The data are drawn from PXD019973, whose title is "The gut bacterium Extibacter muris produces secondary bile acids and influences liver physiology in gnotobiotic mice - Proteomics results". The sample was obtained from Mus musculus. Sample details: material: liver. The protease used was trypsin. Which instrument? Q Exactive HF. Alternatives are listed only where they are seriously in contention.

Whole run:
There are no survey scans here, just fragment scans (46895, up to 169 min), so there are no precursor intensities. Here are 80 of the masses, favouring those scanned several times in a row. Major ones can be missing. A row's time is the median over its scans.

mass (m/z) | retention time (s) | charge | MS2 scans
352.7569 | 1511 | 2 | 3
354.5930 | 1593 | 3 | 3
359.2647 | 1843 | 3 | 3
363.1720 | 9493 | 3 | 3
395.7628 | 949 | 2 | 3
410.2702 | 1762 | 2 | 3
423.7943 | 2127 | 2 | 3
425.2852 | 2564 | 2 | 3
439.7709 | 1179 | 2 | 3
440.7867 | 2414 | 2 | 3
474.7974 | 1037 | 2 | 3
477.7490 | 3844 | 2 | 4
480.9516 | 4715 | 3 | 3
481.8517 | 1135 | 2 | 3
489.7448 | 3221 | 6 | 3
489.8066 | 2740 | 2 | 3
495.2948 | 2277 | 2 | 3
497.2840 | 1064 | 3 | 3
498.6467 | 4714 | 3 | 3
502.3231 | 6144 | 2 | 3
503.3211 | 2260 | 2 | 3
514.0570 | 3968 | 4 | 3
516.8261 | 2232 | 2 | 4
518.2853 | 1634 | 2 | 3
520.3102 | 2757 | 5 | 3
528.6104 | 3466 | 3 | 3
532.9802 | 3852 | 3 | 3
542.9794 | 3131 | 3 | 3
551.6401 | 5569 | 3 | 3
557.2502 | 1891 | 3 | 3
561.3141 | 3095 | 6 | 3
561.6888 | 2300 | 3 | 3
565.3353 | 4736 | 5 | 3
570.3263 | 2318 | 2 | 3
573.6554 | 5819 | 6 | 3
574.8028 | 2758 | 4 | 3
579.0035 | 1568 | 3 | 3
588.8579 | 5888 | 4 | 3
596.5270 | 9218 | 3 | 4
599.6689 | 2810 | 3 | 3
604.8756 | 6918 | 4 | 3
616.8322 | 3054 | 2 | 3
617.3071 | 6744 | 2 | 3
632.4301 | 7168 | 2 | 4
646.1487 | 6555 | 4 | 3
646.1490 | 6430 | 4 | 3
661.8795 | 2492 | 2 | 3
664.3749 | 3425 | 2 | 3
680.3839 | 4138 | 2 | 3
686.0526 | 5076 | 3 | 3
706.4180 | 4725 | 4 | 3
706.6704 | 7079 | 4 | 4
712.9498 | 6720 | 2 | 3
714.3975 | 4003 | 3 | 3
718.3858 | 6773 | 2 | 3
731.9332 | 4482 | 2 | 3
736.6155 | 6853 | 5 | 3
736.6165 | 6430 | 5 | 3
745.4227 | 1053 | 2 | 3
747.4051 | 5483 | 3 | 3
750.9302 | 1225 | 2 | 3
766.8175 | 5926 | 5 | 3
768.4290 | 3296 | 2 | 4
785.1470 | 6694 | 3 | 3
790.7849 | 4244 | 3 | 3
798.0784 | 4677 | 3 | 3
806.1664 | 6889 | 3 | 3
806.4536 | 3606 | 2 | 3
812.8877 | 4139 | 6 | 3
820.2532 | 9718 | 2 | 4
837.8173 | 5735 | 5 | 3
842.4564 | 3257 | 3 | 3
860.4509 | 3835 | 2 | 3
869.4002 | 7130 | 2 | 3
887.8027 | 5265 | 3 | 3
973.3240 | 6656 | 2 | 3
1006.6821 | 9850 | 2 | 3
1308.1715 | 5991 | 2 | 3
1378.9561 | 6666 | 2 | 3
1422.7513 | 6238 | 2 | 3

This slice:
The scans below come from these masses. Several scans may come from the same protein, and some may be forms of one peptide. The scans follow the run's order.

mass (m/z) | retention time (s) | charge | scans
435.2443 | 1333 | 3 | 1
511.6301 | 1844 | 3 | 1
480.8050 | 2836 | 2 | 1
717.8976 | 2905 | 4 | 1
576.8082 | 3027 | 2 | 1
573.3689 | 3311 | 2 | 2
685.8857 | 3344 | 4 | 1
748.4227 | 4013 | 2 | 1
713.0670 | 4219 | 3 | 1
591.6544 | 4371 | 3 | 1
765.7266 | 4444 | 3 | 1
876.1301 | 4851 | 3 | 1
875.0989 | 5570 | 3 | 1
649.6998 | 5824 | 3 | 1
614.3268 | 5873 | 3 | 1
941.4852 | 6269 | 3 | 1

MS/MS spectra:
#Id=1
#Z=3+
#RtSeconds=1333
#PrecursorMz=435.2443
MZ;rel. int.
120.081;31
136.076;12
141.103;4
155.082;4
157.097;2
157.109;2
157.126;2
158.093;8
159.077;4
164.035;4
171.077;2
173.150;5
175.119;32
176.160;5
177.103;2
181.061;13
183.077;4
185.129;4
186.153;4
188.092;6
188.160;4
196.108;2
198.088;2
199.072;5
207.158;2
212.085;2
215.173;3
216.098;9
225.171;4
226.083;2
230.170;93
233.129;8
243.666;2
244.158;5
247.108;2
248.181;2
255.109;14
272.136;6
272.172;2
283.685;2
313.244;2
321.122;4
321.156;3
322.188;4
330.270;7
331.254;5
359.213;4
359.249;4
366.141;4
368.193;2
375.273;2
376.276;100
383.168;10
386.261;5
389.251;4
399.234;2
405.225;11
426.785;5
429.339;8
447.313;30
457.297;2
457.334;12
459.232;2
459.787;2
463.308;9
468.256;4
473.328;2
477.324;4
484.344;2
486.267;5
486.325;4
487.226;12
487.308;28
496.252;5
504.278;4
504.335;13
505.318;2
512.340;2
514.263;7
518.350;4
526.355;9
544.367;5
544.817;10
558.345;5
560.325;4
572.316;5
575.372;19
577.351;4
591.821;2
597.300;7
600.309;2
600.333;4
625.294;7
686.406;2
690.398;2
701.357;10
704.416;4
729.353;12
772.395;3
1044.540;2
Fragment ions: b2-H2O (198.09), b2-NH3 (199.07), b2 (216.10), whole tag (230.17), y2-NH3(2+) (244.16), y1-NH3 (359.25), y1 (376.28), int(RLE) (399.23), a4 (459.23), y2-H2O (486.33), b4 (487.23), y6(2+) (487.31), y2 (504.34), int(DRLE) (514.26), y7(2+) (544.82), y3-NH3 (558.35), a5 (572.32), y3 (575.37), b5 (600.31), y8-NH3(2+) (600.33), y4-H2O (686.41), a6 (701.36), y4 (704.42), b6 (729.35)
Best hit: SQDRLEAQK(tmt), confident, 99%
From: Nucleobindin-1 (Nucb1, Q02819)

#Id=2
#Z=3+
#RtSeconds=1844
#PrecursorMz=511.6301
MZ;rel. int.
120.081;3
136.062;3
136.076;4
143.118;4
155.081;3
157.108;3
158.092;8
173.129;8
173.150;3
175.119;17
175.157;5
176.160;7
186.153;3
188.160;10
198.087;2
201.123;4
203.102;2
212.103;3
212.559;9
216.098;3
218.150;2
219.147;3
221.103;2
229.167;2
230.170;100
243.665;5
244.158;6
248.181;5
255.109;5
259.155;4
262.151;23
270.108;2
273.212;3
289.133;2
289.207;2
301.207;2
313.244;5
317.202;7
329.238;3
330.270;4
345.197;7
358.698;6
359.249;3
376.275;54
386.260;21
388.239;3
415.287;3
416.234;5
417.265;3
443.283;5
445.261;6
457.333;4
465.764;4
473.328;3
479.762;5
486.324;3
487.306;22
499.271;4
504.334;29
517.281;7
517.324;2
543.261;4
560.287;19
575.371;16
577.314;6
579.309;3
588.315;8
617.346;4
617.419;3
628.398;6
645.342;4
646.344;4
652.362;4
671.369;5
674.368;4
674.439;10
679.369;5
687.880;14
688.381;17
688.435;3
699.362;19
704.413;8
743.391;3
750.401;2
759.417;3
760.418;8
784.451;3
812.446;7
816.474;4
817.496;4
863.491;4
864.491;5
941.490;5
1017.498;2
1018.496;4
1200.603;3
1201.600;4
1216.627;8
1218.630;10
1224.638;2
Compared with scan 1, the neutral mass is about 229.16 Da heavier. Recurring here: that scan's y1, y2, y3, y4 and y6(2+). Shifted by that mass: scan 1's b2 to 445.26.
Fragment ions: whole tag (230.17), y2-NH3(2+) (244.16), a1 (289.21), b1 (317.20), b4(2+) (358.70), y1-NH3 (359.25), y1 (376.28), a2 (417.27), b2 (445.26), b6(2+) (479.76), y2-H2O (486.32), y6(2+) (487.31), y2 (504.33), b3-NH3 (543.26), b3 (560.29), y3 (575.37), b8(2+) (579.31), b4-NH3 (699.36), y4 (704.41), b5-NH3 (812.45), y5 (817.50), b6-NH3 (941.49)
Best hit: (tmt)-SQDRLEAQK(tmt), confident, 99%
From: Nucleobindin-1 (Nucb1, Q02819)

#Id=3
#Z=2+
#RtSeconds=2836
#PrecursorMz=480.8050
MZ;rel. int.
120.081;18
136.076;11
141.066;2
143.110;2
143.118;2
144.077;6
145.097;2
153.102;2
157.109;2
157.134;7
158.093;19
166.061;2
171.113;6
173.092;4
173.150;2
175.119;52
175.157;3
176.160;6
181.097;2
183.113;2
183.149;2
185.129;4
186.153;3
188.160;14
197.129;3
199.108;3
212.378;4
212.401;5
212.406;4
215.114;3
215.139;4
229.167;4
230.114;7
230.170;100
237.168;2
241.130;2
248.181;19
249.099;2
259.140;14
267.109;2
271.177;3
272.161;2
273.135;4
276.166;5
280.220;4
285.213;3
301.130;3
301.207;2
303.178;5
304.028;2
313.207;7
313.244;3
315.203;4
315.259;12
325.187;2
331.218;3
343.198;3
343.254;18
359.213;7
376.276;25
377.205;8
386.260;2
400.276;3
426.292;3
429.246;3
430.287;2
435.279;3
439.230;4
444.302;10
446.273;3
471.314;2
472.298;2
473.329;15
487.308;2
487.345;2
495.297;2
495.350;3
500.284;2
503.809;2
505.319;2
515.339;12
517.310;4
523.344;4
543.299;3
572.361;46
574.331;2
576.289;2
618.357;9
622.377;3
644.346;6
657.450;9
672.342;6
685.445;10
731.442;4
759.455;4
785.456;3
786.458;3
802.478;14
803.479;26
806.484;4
Fragment ions: y1-H2O (157.11), y1-NH3 (158.09), y1 (175.12), int(TAG) (230.11), whole tag (230.17), y2-NH3 (259.14), int(GLT) (272.16), y2 (276.17), a1 (315.26), int(TAGL) (343.20), b1 (343.25), b2-H2O (426.29), y4-NH3 (429.25), b2 (444.30), y4 (446.27), a3 (487.35), y5-NH3 (500.28), b3 (515.34), y5 (517.31), b4 (572.36), y6 (618.36), a5 (657.45), b5 (685.45)
Best hit: (tmt)-LTAGLTR, confident, 99%
From: Fibronectin (Fn1, P11276)

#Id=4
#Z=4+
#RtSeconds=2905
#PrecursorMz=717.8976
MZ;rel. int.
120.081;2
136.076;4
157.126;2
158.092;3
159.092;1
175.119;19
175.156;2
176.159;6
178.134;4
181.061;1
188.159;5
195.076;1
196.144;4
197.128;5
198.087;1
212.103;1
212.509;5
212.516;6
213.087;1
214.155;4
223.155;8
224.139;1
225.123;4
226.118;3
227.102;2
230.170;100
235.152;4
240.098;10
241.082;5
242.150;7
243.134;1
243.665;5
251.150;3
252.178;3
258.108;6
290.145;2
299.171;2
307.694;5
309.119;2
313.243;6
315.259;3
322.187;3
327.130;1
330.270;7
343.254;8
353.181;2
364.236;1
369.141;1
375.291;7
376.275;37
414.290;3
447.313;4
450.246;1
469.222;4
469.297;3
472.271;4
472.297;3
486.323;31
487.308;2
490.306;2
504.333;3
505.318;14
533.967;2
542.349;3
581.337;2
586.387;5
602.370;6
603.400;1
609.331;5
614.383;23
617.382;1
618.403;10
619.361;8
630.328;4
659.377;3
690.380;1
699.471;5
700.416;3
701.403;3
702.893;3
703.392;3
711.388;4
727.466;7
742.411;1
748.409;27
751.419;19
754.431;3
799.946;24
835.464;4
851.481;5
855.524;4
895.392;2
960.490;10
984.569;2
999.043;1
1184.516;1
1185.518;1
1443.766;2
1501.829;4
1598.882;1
Fragment ions: immonium F (120.08), y1-NH3 (158.09), y1 (175.12), whole tag (230.17), b2-NH3(2+) (235.15), b2(2+) (243.67), int(GQL) (299.17), b3(2+) (307.69), y2 (322.19), a1 (330.27), int(SAPP) (353.18), b4(2+) (364.24), y3 (450.25), b2-NH3 (469.30), b2 (486.32), int(PSK(tmt)) (542.35), a3 (586.39), b3 (614.38), y9(2+) (659.38), a4 (699.47), y10(2+) (702.89), y10(2+) isotope (703.39), b4 (727.47), y11-H2O(2+) (742.41), y6 (748.41), y11(2+) (751.42), int(PSK(tmt)PD) (754.43), y12(2+) (799.95), y13(2+) (835.46), int(PPSK(tmt)PD) (851.48), b5 (855.52), y8 (960.49), b6 (984.57), y11 (1501.83), y12 (1598.88)
Best hit: K(tmt)QQLQEQSAPPSK(tmt)PDGQLQFR, probable, 95%
From: Nucleobindin-1 (Nucb1, Q02819)

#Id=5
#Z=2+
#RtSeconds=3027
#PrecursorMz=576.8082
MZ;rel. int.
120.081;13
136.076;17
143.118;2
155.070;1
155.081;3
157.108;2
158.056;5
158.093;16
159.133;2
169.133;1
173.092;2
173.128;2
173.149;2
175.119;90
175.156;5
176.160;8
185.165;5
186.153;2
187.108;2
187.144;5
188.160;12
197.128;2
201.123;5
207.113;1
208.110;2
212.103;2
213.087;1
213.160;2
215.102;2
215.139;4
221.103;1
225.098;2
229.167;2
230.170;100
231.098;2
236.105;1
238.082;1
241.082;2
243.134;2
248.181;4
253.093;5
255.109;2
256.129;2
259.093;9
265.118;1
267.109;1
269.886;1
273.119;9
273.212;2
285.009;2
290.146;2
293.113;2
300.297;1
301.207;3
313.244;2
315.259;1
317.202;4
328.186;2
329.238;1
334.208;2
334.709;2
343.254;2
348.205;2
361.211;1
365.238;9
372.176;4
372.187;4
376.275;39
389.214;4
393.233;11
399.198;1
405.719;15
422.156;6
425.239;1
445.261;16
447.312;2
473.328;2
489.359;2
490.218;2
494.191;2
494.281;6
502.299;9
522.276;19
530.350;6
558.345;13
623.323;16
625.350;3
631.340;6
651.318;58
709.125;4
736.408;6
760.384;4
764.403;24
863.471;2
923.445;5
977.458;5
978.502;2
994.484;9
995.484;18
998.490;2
Fragment ions: immonium Y (136.08), y1-H2O (157.11), y1-NH3 (158.09), y1 (175.12), int(IV-CO) (185.17), int(VD-CO) (187.11), int(IV) (213.16), int(VD) (215.10), int(EI-CO) (215.14), whole tag (230.17), int(EE-CO) (231.10), int(EE-H2O) (241.08), int(EI) (243.13), int(EE) (259.09), y2-NH3 (273.12), y2 (290.15), int(IVD) (328.19), a1 (365.24), int(EEI) (372.18), y3-NH3 (372.19), y3 (389.21), b1 (393.23), a2 (494.28), y4 (502.30), b2 (522.28), a3 (623.32), y5 (631.34), b3 (651.32), a4 (736.41), y6 (760.38), b4 (764.40), b5 (863.47), b6 (978.50)
Best hit: (tmt)-YEEIVDR, confident, 98%
From: Neutrophilic granule protein (Ngp, O08692) (or a close relative)

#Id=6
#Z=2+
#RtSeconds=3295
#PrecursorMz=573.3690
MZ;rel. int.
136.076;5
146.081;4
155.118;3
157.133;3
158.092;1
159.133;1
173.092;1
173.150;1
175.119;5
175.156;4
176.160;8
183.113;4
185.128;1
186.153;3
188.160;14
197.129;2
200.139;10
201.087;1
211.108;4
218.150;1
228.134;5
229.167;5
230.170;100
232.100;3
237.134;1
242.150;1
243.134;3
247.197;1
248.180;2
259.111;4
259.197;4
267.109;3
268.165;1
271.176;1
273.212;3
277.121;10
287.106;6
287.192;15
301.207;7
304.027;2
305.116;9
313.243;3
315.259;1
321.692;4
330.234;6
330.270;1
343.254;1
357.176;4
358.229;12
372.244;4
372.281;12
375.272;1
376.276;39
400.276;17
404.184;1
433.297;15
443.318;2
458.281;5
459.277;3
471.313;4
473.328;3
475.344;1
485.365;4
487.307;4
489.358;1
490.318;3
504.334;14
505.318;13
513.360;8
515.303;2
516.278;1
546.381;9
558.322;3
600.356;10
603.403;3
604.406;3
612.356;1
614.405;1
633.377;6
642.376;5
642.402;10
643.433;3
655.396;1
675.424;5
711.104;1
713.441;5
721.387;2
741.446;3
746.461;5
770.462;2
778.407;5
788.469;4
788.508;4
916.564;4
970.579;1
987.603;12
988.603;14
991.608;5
Fragment ions: whole tag (230.17), a1 (259.20), b1 (287.19), a2 (372.28), y1 (376.28), b2 (400.28), y2 (433.30), a3 (485.37), y3-NH3 (487.31), y3 (504.33), b3 (513.36), a4 (614.41), y4 (633.38), b4 (642.40), b5 (713.44), y5 (746.46), b6 (770.46)
Best hit: (tmt)-GLLEAGK(tmt), probable, 95%
From: CD1d1 antigen (Cd1d1, A0A0R4J090) (or a close relative)

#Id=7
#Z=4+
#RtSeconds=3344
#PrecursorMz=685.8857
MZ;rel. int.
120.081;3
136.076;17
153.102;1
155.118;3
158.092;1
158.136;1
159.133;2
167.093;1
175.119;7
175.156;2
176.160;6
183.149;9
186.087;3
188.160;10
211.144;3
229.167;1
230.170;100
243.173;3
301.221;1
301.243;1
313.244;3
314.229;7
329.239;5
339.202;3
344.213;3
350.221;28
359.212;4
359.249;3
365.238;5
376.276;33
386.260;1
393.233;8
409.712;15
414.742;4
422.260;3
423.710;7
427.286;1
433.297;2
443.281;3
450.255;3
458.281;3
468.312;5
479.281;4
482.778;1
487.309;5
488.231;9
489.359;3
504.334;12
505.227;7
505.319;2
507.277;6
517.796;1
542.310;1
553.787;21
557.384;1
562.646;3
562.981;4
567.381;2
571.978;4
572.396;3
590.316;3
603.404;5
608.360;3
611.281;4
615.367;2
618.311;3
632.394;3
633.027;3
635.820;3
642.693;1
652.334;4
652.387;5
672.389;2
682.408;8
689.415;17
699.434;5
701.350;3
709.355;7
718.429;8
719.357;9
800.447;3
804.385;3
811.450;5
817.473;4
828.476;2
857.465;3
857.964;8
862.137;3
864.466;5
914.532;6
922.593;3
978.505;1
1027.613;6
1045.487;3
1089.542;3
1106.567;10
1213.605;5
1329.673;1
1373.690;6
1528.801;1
Fragment ions: immonium Y (136.08), whole tag (230.17), b2(2+) (243.17), a1 (301.24), b1 (329.24), int(PIQ) (339.20), b4(2+) (350.22), y1-NH3 (359.25), y1 (376.28), b5(2+) (414.74), b2-NH3 (468.31), y2-NH3 (487.31), y2 (504.33), b7(2+) (553.79), b3-NH3 (567.38), b10(3+) (571.98), int(YSK(tmt)) (608.36), y3-NH3 (615.37), y3 (632.39), y4-NH3 (672.39), b4-NH3 (682.41), y4 (689.42), b4 (699.43), y5-NH3 (800.45), b5-NH3 (811.45), y5 (817.47), b5 (828.48), b10(2+) (857.47), y7 (1027.61), b7-NH3 (1089.54), b7 (1106.57)
Best hit: (tmt)-VRVDEYDYSK(tmt)PIQGQQK(tmt), confident, 99%
From: Succinate dehydrogenase [ubiquinone] flavoprotein subunit, mitochondrial (Sdha, Q8K2B3)

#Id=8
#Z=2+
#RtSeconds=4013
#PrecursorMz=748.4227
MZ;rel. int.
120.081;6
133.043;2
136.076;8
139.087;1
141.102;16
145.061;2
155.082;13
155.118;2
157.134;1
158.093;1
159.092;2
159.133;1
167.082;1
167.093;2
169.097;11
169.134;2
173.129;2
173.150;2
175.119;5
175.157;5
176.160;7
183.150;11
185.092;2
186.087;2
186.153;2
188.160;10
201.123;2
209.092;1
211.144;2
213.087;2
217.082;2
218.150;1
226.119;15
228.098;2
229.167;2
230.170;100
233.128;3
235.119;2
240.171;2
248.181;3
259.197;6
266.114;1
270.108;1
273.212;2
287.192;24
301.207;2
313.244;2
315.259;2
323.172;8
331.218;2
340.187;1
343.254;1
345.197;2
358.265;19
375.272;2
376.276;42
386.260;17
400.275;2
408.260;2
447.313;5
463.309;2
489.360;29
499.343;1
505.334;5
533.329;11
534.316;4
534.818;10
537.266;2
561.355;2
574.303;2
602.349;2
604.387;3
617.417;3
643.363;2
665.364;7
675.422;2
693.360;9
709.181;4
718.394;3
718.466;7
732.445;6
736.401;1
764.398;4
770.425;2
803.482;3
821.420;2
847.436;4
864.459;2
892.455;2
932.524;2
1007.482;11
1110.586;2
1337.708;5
Fragment ions: immonium F (120.08), immonium C(cam) (133.04), whole tag (230.17), a1 (259.20), b1 (287.19), a2 (358.27), y1 (376.28), b2 (386.26), y2 (489.36), a3 (505.33), b3 (533.33), y3 (604.39), a4 (665.36), y4 (675.42), b4 (693.36), y5 (732.45), a5 (736.40), b5 (764.40), y6 (803.48), b6 (821.42), a7 (864.46), b7 (892.46), b8 (1007.48), y8 (1110.59)
Best hit: (tmt)-GVFC(cam)AGADLK(tmt), confident, 99%
From: Enoyl-CoA hydratase domain-containing protein 2, mitochondrial (Echdc2, Q3TLP5)

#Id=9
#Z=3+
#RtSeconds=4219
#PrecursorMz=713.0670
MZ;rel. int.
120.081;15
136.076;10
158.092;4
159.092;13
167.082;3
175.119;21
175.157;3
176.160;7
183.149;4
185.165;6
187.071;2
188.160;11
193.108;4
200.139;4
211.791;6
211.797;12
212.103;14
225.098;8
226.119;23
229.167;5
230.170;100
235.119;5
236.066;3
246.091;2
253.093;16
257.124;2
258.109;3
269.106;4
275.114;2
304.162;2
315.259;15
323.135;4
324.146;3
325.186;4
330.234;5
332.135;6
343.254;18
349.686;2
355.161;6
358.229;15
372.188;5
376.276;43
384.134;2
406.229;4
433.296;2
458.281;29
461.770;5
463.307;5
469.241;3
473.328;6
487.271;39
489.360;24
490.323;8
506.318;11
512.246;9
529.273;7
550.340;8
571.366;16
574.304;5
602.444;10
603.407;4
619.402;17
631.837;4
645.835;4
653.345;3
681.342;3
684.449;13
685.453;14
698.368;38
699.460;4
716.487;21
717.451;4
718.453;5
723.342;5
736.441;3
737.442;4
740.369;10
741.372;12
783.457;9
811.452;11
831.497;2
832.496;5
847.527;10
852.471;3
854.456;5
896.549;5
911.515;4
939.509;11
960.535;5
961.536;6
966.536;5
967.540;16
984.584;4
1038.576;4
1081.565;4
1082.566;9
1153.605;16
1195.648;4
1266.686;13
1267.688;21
Fragment ions: whole tag (230.17), int(PNL) (325.19), a1 (330.23), b1 (358.23), y1 (376.28), int(DHM) (384.13), b2 (487.27), y2 (489.36), y3 (602.44), b9(2+) (645.84), b4-NH3 (681.34), b4 (698.37), y4-NH3 (699.46), y4 (716.49), a5 (783.46), b5 (811.45), y5 (847.53), a6 (911.52), b6 (939.51), y6 (984.58), b7 (1038.58), b8 (1153.61)
Best hit: (tmt)-QEPNLQVDHMNLLK(tmt), confident, 99%
From: Nucleobindin-1 (Nucb1, Q02819)
Probable co-eluting peptide: (tmt)-IFINNEWHDSVSSK(tmt), charge 3, m/z 712.04; its peaks: y2 (463.31), b2 (490.32), y3 (550.34), b3 (603.41), b4 (717.45), y5 (736.44), b5 (831.50), b6 (960.54)

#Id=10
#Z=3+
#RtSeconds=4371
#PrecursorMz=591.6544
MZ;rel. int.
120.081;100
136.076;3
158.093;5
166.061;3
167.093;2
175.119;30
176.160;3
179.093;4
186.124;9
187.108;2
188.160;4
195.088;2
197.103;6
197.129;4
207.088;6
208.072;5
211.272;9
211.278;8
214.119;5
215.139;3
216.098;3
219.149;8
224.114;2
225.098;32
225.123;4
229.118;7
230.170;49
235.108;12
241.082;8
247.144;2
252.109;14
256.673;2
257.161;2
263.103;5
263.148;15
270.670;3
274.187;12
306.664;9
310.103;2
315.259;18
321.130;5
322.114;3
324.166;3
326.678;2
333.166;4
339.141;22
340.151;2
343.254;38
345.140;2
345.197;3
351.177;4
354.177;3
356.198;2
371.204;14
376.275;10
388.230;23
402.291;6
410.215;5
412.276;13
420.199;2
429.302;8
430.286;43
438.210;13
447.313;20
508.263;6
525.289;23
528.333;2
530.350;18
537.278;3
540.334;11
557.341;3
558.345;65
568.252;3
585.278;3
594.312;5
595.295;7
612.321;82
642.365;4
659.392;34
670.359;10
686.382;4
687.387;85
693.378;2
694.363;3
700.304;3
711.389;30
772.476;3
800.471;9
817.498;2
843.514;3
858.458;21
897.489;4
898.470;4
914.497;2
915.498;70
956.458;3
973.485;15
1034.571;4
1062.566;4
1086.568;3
Fragment ions: immonium F (120.08), y1-NH3 (158.09), y1 (175.12), int(NV-CO) (186.12), int(VS) (187.11), int(SH-CO) (197.10), int(SH-H2O) (207.09), int(NV) (214.12), int(SQ) (216.10), int(FV-CO) (219.15), int(HN-CO) (224.11), int(SH) (225.10), int(LD) (229.12), whole tag (230.17), int(DF-CO) (235.11), int(FV) (247.14), int(HN) (252.11), y2-NH3 (257.16), int(DF) (263.10), y4(2+) (263.15), y2 (274.19), y5(2+) (306.66), a1 (315.26), int(SHN-H2O) (321.13), int(VSH) (324.17), int(SHN) (339.14), b1 (343.25), int(SQE) (345.14), int(HNV) (351.18), y6(2+) (356.20), y3-NH3 (371.20), y3 (388.23), a2 (402.29), b2-H2O (412.28), b2 (430.29), int(VSHN) (438.21), y4-NH3 (508.26), y4 (525.29), a3 (530.35), b3-H2O (540.33), b3 (558.35), y5-H2O (594.31), y5-NH3 (595.30), y5 (612.32), a4 (659.39), b4-NH3 (670.36), b4 (687.39), y6-NH3 (694.36), y6 (711.39), a5 (772.48), b5 (800.47), y7 (858.46), b6-H2O (897.49), b6-NH3 (898.47), b6 (915.50), y8-NH3 (956.46), y8 (973.49), a7 (1034.57), b7 (1062.57), y9 (1086.57)
Best hit: (tmt)-LSQELDFVSHNVR, confident, 99%
From: Nucleobindin-1 (Nucb1, Q02819)

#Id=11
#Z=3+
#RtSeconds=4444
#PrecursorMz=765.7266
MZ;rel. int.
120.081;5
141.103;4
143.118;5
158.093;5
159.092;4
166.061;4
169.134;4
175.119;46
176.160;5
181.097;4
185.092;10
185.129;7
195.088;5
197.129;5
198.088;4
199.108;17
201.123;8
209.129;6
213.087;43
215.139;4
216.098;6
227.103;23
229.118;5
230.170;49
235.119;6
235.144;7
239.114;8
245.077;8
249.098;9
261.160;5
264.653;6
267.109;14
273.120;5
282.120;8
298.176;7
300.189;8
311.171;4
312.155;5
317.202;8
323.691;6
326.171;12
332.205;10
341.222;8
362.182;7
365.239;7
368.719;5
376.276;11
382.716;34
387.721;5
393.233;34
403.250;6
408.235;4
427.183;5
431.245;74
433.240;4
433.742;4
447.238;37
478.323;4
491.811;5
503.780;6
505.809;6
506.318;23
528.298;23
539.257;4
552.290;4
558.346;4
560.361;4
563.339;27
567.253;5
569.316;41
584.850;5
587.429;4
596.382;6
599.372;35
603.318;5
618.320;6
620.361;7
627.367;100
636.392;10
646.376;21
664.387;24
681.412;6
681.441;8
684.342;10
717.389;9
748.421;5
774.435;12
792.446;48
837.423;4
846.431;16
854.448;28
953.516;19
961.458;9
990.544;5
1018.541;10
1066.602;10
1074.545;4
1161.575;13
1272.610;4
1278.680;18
Fragment ions: y1-NH3 (158.09), y1 (175.12), whole tag (230.17), y2-NH3 (273.12), int(NPV) (311.17), b1 (317.20), b5(2+) (382.72), a2 (403.25), b2 (431.25), b6(2+) (447.24), b7(2+) (503.78), b3 (528.30), a4 (599.37), y5 (618.32), b4 (627.37), y6 (717.39), y7 (846.43), y8 (961.46), y9 (1074.55), y10 (1161.58), y11-NH3 (1272.61)
Best hit: (tmt)-SNPVHEIQSLDEVTNLDR, probable, 90%
From: Endoplasmic reticulum resident protein 44 (Erp44, Q9D1Q6)

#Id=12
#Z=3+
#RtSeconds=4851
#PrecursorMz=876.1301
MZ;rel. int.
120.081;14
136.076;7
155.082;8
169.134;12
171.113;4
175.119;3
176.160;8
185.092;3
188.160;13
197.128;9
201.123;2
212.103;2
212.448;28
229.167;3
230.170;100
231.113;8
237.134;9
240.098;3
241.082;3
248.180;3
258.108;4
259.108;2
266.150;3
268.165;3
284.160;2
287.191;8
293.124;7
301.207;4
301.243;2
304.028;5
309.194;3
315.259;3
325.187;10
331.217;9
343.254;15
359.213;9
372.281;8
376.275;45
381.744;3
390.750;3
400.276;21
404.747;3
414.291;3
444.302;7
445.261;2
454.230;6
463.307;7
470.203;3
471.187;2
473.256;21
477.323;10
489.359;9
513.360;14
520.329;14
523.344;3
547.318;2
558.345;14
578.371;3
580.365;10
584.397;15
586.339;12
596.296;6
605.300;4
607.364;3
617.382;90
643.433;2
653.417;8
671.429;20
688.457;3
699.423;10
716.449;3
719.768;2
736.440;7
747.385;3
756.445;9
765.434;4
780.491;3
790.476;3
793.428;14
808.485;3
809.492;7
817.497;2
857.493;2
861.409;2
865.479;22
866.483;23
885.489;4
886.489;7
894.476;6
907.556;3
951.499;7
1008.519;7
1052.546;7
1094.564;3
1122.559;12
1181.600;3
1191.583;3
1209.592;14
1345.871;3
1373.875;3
Fragment ions: immonium F (120.08), immonium Y (136.08), whole tag (230.17), int(SPV-H2O) (266.15), int(SPV) (284.16), y4(2+) (309.19), a1 (315.26), int(PVQ) (325.19), b1 (343.25), y1 (376.28), b2 (444.30), int(PVQE) (454.23), y2 (463.31), y3 (520.33), b3 (607.36), y4 (617.38), y5-NH3 (699.42), y5 (716.45), a5 (765.43), b5 (793.43), y6 (817.50), a6 (866.48), b6 (894.48), b7 (951.50), b8 (1008.52), a9 (1094.56), b9 (1122.56), a10 (1181.60), b10-H2O (1191.58), b10 (1209.59)
Best hit: (tmt)-ITYGETGGNSPVQEFTVPGSK(tmt), confident, 99%
From: Fibronectin (Fn1, P11276)

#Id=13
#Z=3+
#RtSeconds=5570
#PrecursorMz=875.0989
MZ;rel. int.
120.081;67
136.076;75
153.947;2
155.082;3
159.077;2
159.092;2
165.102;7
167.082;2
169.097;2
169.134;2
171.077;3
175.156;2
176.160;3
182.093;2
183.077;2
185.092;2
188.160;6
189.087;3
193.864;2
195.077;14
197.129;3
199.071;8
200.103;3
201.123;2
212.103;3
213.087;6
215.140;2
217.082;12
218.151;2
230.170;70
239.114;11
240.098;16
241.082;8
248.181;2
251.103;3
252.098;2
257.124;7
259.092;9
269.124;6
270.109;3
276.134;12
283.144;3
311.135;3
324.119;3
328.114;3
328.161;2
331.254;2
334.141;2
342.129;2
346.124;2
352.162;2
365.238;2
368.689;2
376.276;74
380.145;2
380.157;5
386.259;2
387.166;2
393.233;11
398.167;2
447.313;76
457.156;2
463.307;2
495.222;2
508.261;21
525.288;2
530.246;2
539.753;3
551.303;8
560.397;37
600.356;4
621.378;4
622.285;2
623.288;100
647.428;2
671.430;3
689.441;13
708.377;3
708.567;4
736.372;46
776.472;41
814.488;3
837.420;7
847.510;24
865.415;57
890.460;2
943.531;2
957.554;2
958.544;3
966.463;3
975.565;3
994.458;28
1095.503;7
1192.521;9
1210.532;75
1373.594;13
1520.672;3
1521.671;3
Fragment ions: immonium F (120.08), immonium Y (136.08), int(AS) (159.08), int(TN(deam)-CO) (189.09), int(TN(deam)-H2O) (199.07), int(QA) (200.10), int(TN(deam)) (217.08), whole tag (230.17), int(EE-H2O) (241.08), int(QQ) (257.12), int(EE) (259.09), int(FQ) (276.13), int(ETN(deam)-H2O) (328.11), int(QQA) (328.16), int(ETN(deam)) (346.12), a1 (365.24), y1 (376.28), int(TN(deam)Y) (380.15), b1 (393.23), y2 (447.31), b2 (508.26), y3 (560.40), b3 (623.29), y4-H2O (671.43), y4 (689.44), a4 (708.38), b4 (736.37), y5 (776.47), a5 (837.42), y6 (847.51), b5 (865.42), y7-H2O (957.55), y7-NH3 (958.54), a6 (966.46), y7 (975.57), b6 (994.46), b7 (1095.50), b8-H2O (1192.52), b8 (1210.53), b9 (1373.59), b10 (1520.67), b10 isotope (1521.67)
Best hit: (tmt)-YDDIEETN(deam)YFQQASELAK(tmt), confident, 99%
From: NADH-ubiquinone oxidoreductase 75 kDa subunit, mitochondrial (Ndufs1, Q91VD9)

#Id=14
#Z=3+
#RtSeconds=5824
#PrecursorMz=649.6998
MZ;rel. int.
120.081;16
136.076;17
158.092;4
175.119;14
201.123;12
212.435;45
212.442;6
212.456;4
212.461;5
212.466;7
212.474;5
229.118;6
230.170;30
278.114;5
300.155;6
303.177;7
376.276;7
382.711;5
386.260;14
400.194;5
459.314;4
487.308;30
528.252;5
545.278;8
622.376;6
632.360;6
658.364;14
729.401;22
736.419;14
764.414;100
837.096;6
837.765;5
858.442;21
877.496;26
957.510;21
Fragment ions: immonium Y (136.08), y1-NH3 (158.09), y1 (175.12), int(VT) (201.12), int(VE) (229.12), whole tag (230.17), int(YN) (278.11), int(VEA) (300.16), y2 (303.18), b2 (386.26), y3-NH3 (400.19), a3 (459.31), b3 (487.31), y4-NH3 (528.25), y4 (545.28), b4-H2O (632.36), y5 (658.36), y6 (729.40), a5 (736.42), b5 (764.41), y7 (858.44), b6 (877.50), y8 (957.51)
Best hit: (tmt)-GVTYNIIVEALQNQR, confident, 99%
From: Fibronectin (Fn1, P11276)

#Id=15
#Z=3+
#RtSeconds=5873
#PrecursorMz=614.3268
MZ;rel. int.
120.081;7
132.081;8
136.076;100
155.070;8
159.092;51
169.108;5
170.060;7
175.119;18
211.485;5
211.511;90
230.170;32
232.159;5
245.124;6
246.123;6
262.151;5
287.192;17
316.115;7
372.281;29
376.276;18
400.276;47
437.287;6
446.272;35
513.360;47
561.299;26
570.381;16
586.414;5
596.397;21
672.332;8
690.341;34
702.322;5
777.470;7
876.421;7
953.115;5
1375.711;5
Fragment ions: immonium Y (136.08), immonium W (159.09), y1 (175.12), whole tag (230.17), y2-NH3 (245.12), y2 (262.15), b1 (287.19), int(EDA) (316.12), a2 (372.28), b2 (400.28), y4 (446.27), b3 (513.36), y5 (561.30), b4-H2O (596.40), y6-H2O (672.33), y6 (690.34), b5 (777.47), y7 (876.42)
Best hit: (tmt)-GLLTYTSWEDALSR, confident, 99%
From: NADH-ubiquinone oxidoreductase 75 kDa subunit, mitochondrial (Ndufs1, Q91VD9)

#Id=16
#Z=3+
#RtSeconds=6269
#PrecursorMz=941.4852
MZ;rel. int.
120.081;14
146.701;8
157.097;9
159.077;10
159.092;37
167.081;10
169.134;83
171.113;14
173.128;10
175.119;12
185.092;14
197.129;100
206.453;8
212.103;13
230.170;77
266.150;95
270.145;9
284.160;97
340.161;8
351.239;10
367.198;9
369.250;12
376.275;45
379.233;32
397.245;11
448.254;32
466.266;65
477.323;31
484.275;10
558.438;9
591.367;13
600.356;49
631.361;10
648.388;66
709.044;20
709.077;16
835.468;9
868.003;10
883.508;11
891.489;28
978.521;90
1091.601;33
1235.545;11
Fragment ions: no ion series assigned
Best hit: unassigned

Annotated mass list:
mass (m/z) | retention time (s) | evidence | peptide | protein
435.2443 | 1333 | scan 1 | SQDRLEAQK(tmt) | Nucb1
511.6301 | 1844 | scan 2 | (tmt)-SQDRLEAQK(tmt) | Nucb1
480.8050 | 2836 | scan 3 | (tmt)-LTAGLTR | Fn1
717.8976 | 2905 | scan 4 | K(tmt)QQLQEQSAPPSK(tmt)PDGQLQFR | Nucb1
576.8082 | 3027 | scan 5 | (tmt)-YEEIVDR | Ngp (or a close relative)
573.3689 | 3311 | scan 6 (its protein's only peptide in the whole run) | (tmt)-GLLEAGK(tmt) | Cd1d1 (or a close relative) (rests on one peptide)
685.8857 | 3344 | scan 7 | (tmt)-VRVDEYDYSK(tmt)PIQGQQK(tmt) | Sdha
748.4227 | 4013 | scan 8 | (tmt)-GVFC(cam)AGADLK(tmt) | Echdc2
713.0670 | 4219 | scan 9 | (tmt)-QEPNLQVDHMNLLK(tmt) | Nucb1
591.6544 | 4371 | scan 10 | (tmt)-LSQELDFVSHNVR | Nucb1
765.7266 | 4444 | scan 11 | (tmt)-SNPVHEIQSLDEVTNLDR | Erp44
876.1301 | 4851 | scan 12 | (tmt)-ITYGETGGNSPVQEFTVPGSK(tmt) | Fn1
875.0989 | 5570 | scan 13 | (tmt)-YDDIEETN(deam)YFQQASELAK(tmt) | Ndufs1
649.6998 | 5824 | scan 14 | (tmt)-GVTYNIIVEALQNQR | Fn1
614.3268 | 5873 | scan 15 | (tmt)-GLLTYTSWEDALSR | Ndufs1
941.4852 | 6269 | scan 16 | no label | -

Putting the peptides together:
- Scans 1, 2, 4, 9 and 10: 4 peptides of Nucleobindin-1 (Nucb1, Q02819). These scans cover residues 84-96, 122-135, 377-385 and 399-419 of its 459 residues.
- Scans 3, 12 and 14: 3 peptides of Fibronectin (Fn1, P11276). These scans cover residues 1028-1034, 1570-1590 and 2255-2269 of its 2477 residues.
- Scans 13 and 15: 2 peptides of NADH-ubiquinone oxidoreductase 75 kDa subunit, mitochondrial (Ndufs1, Q91VD9). These scans cover residues 312-325 and 656-673 of its 727 residues.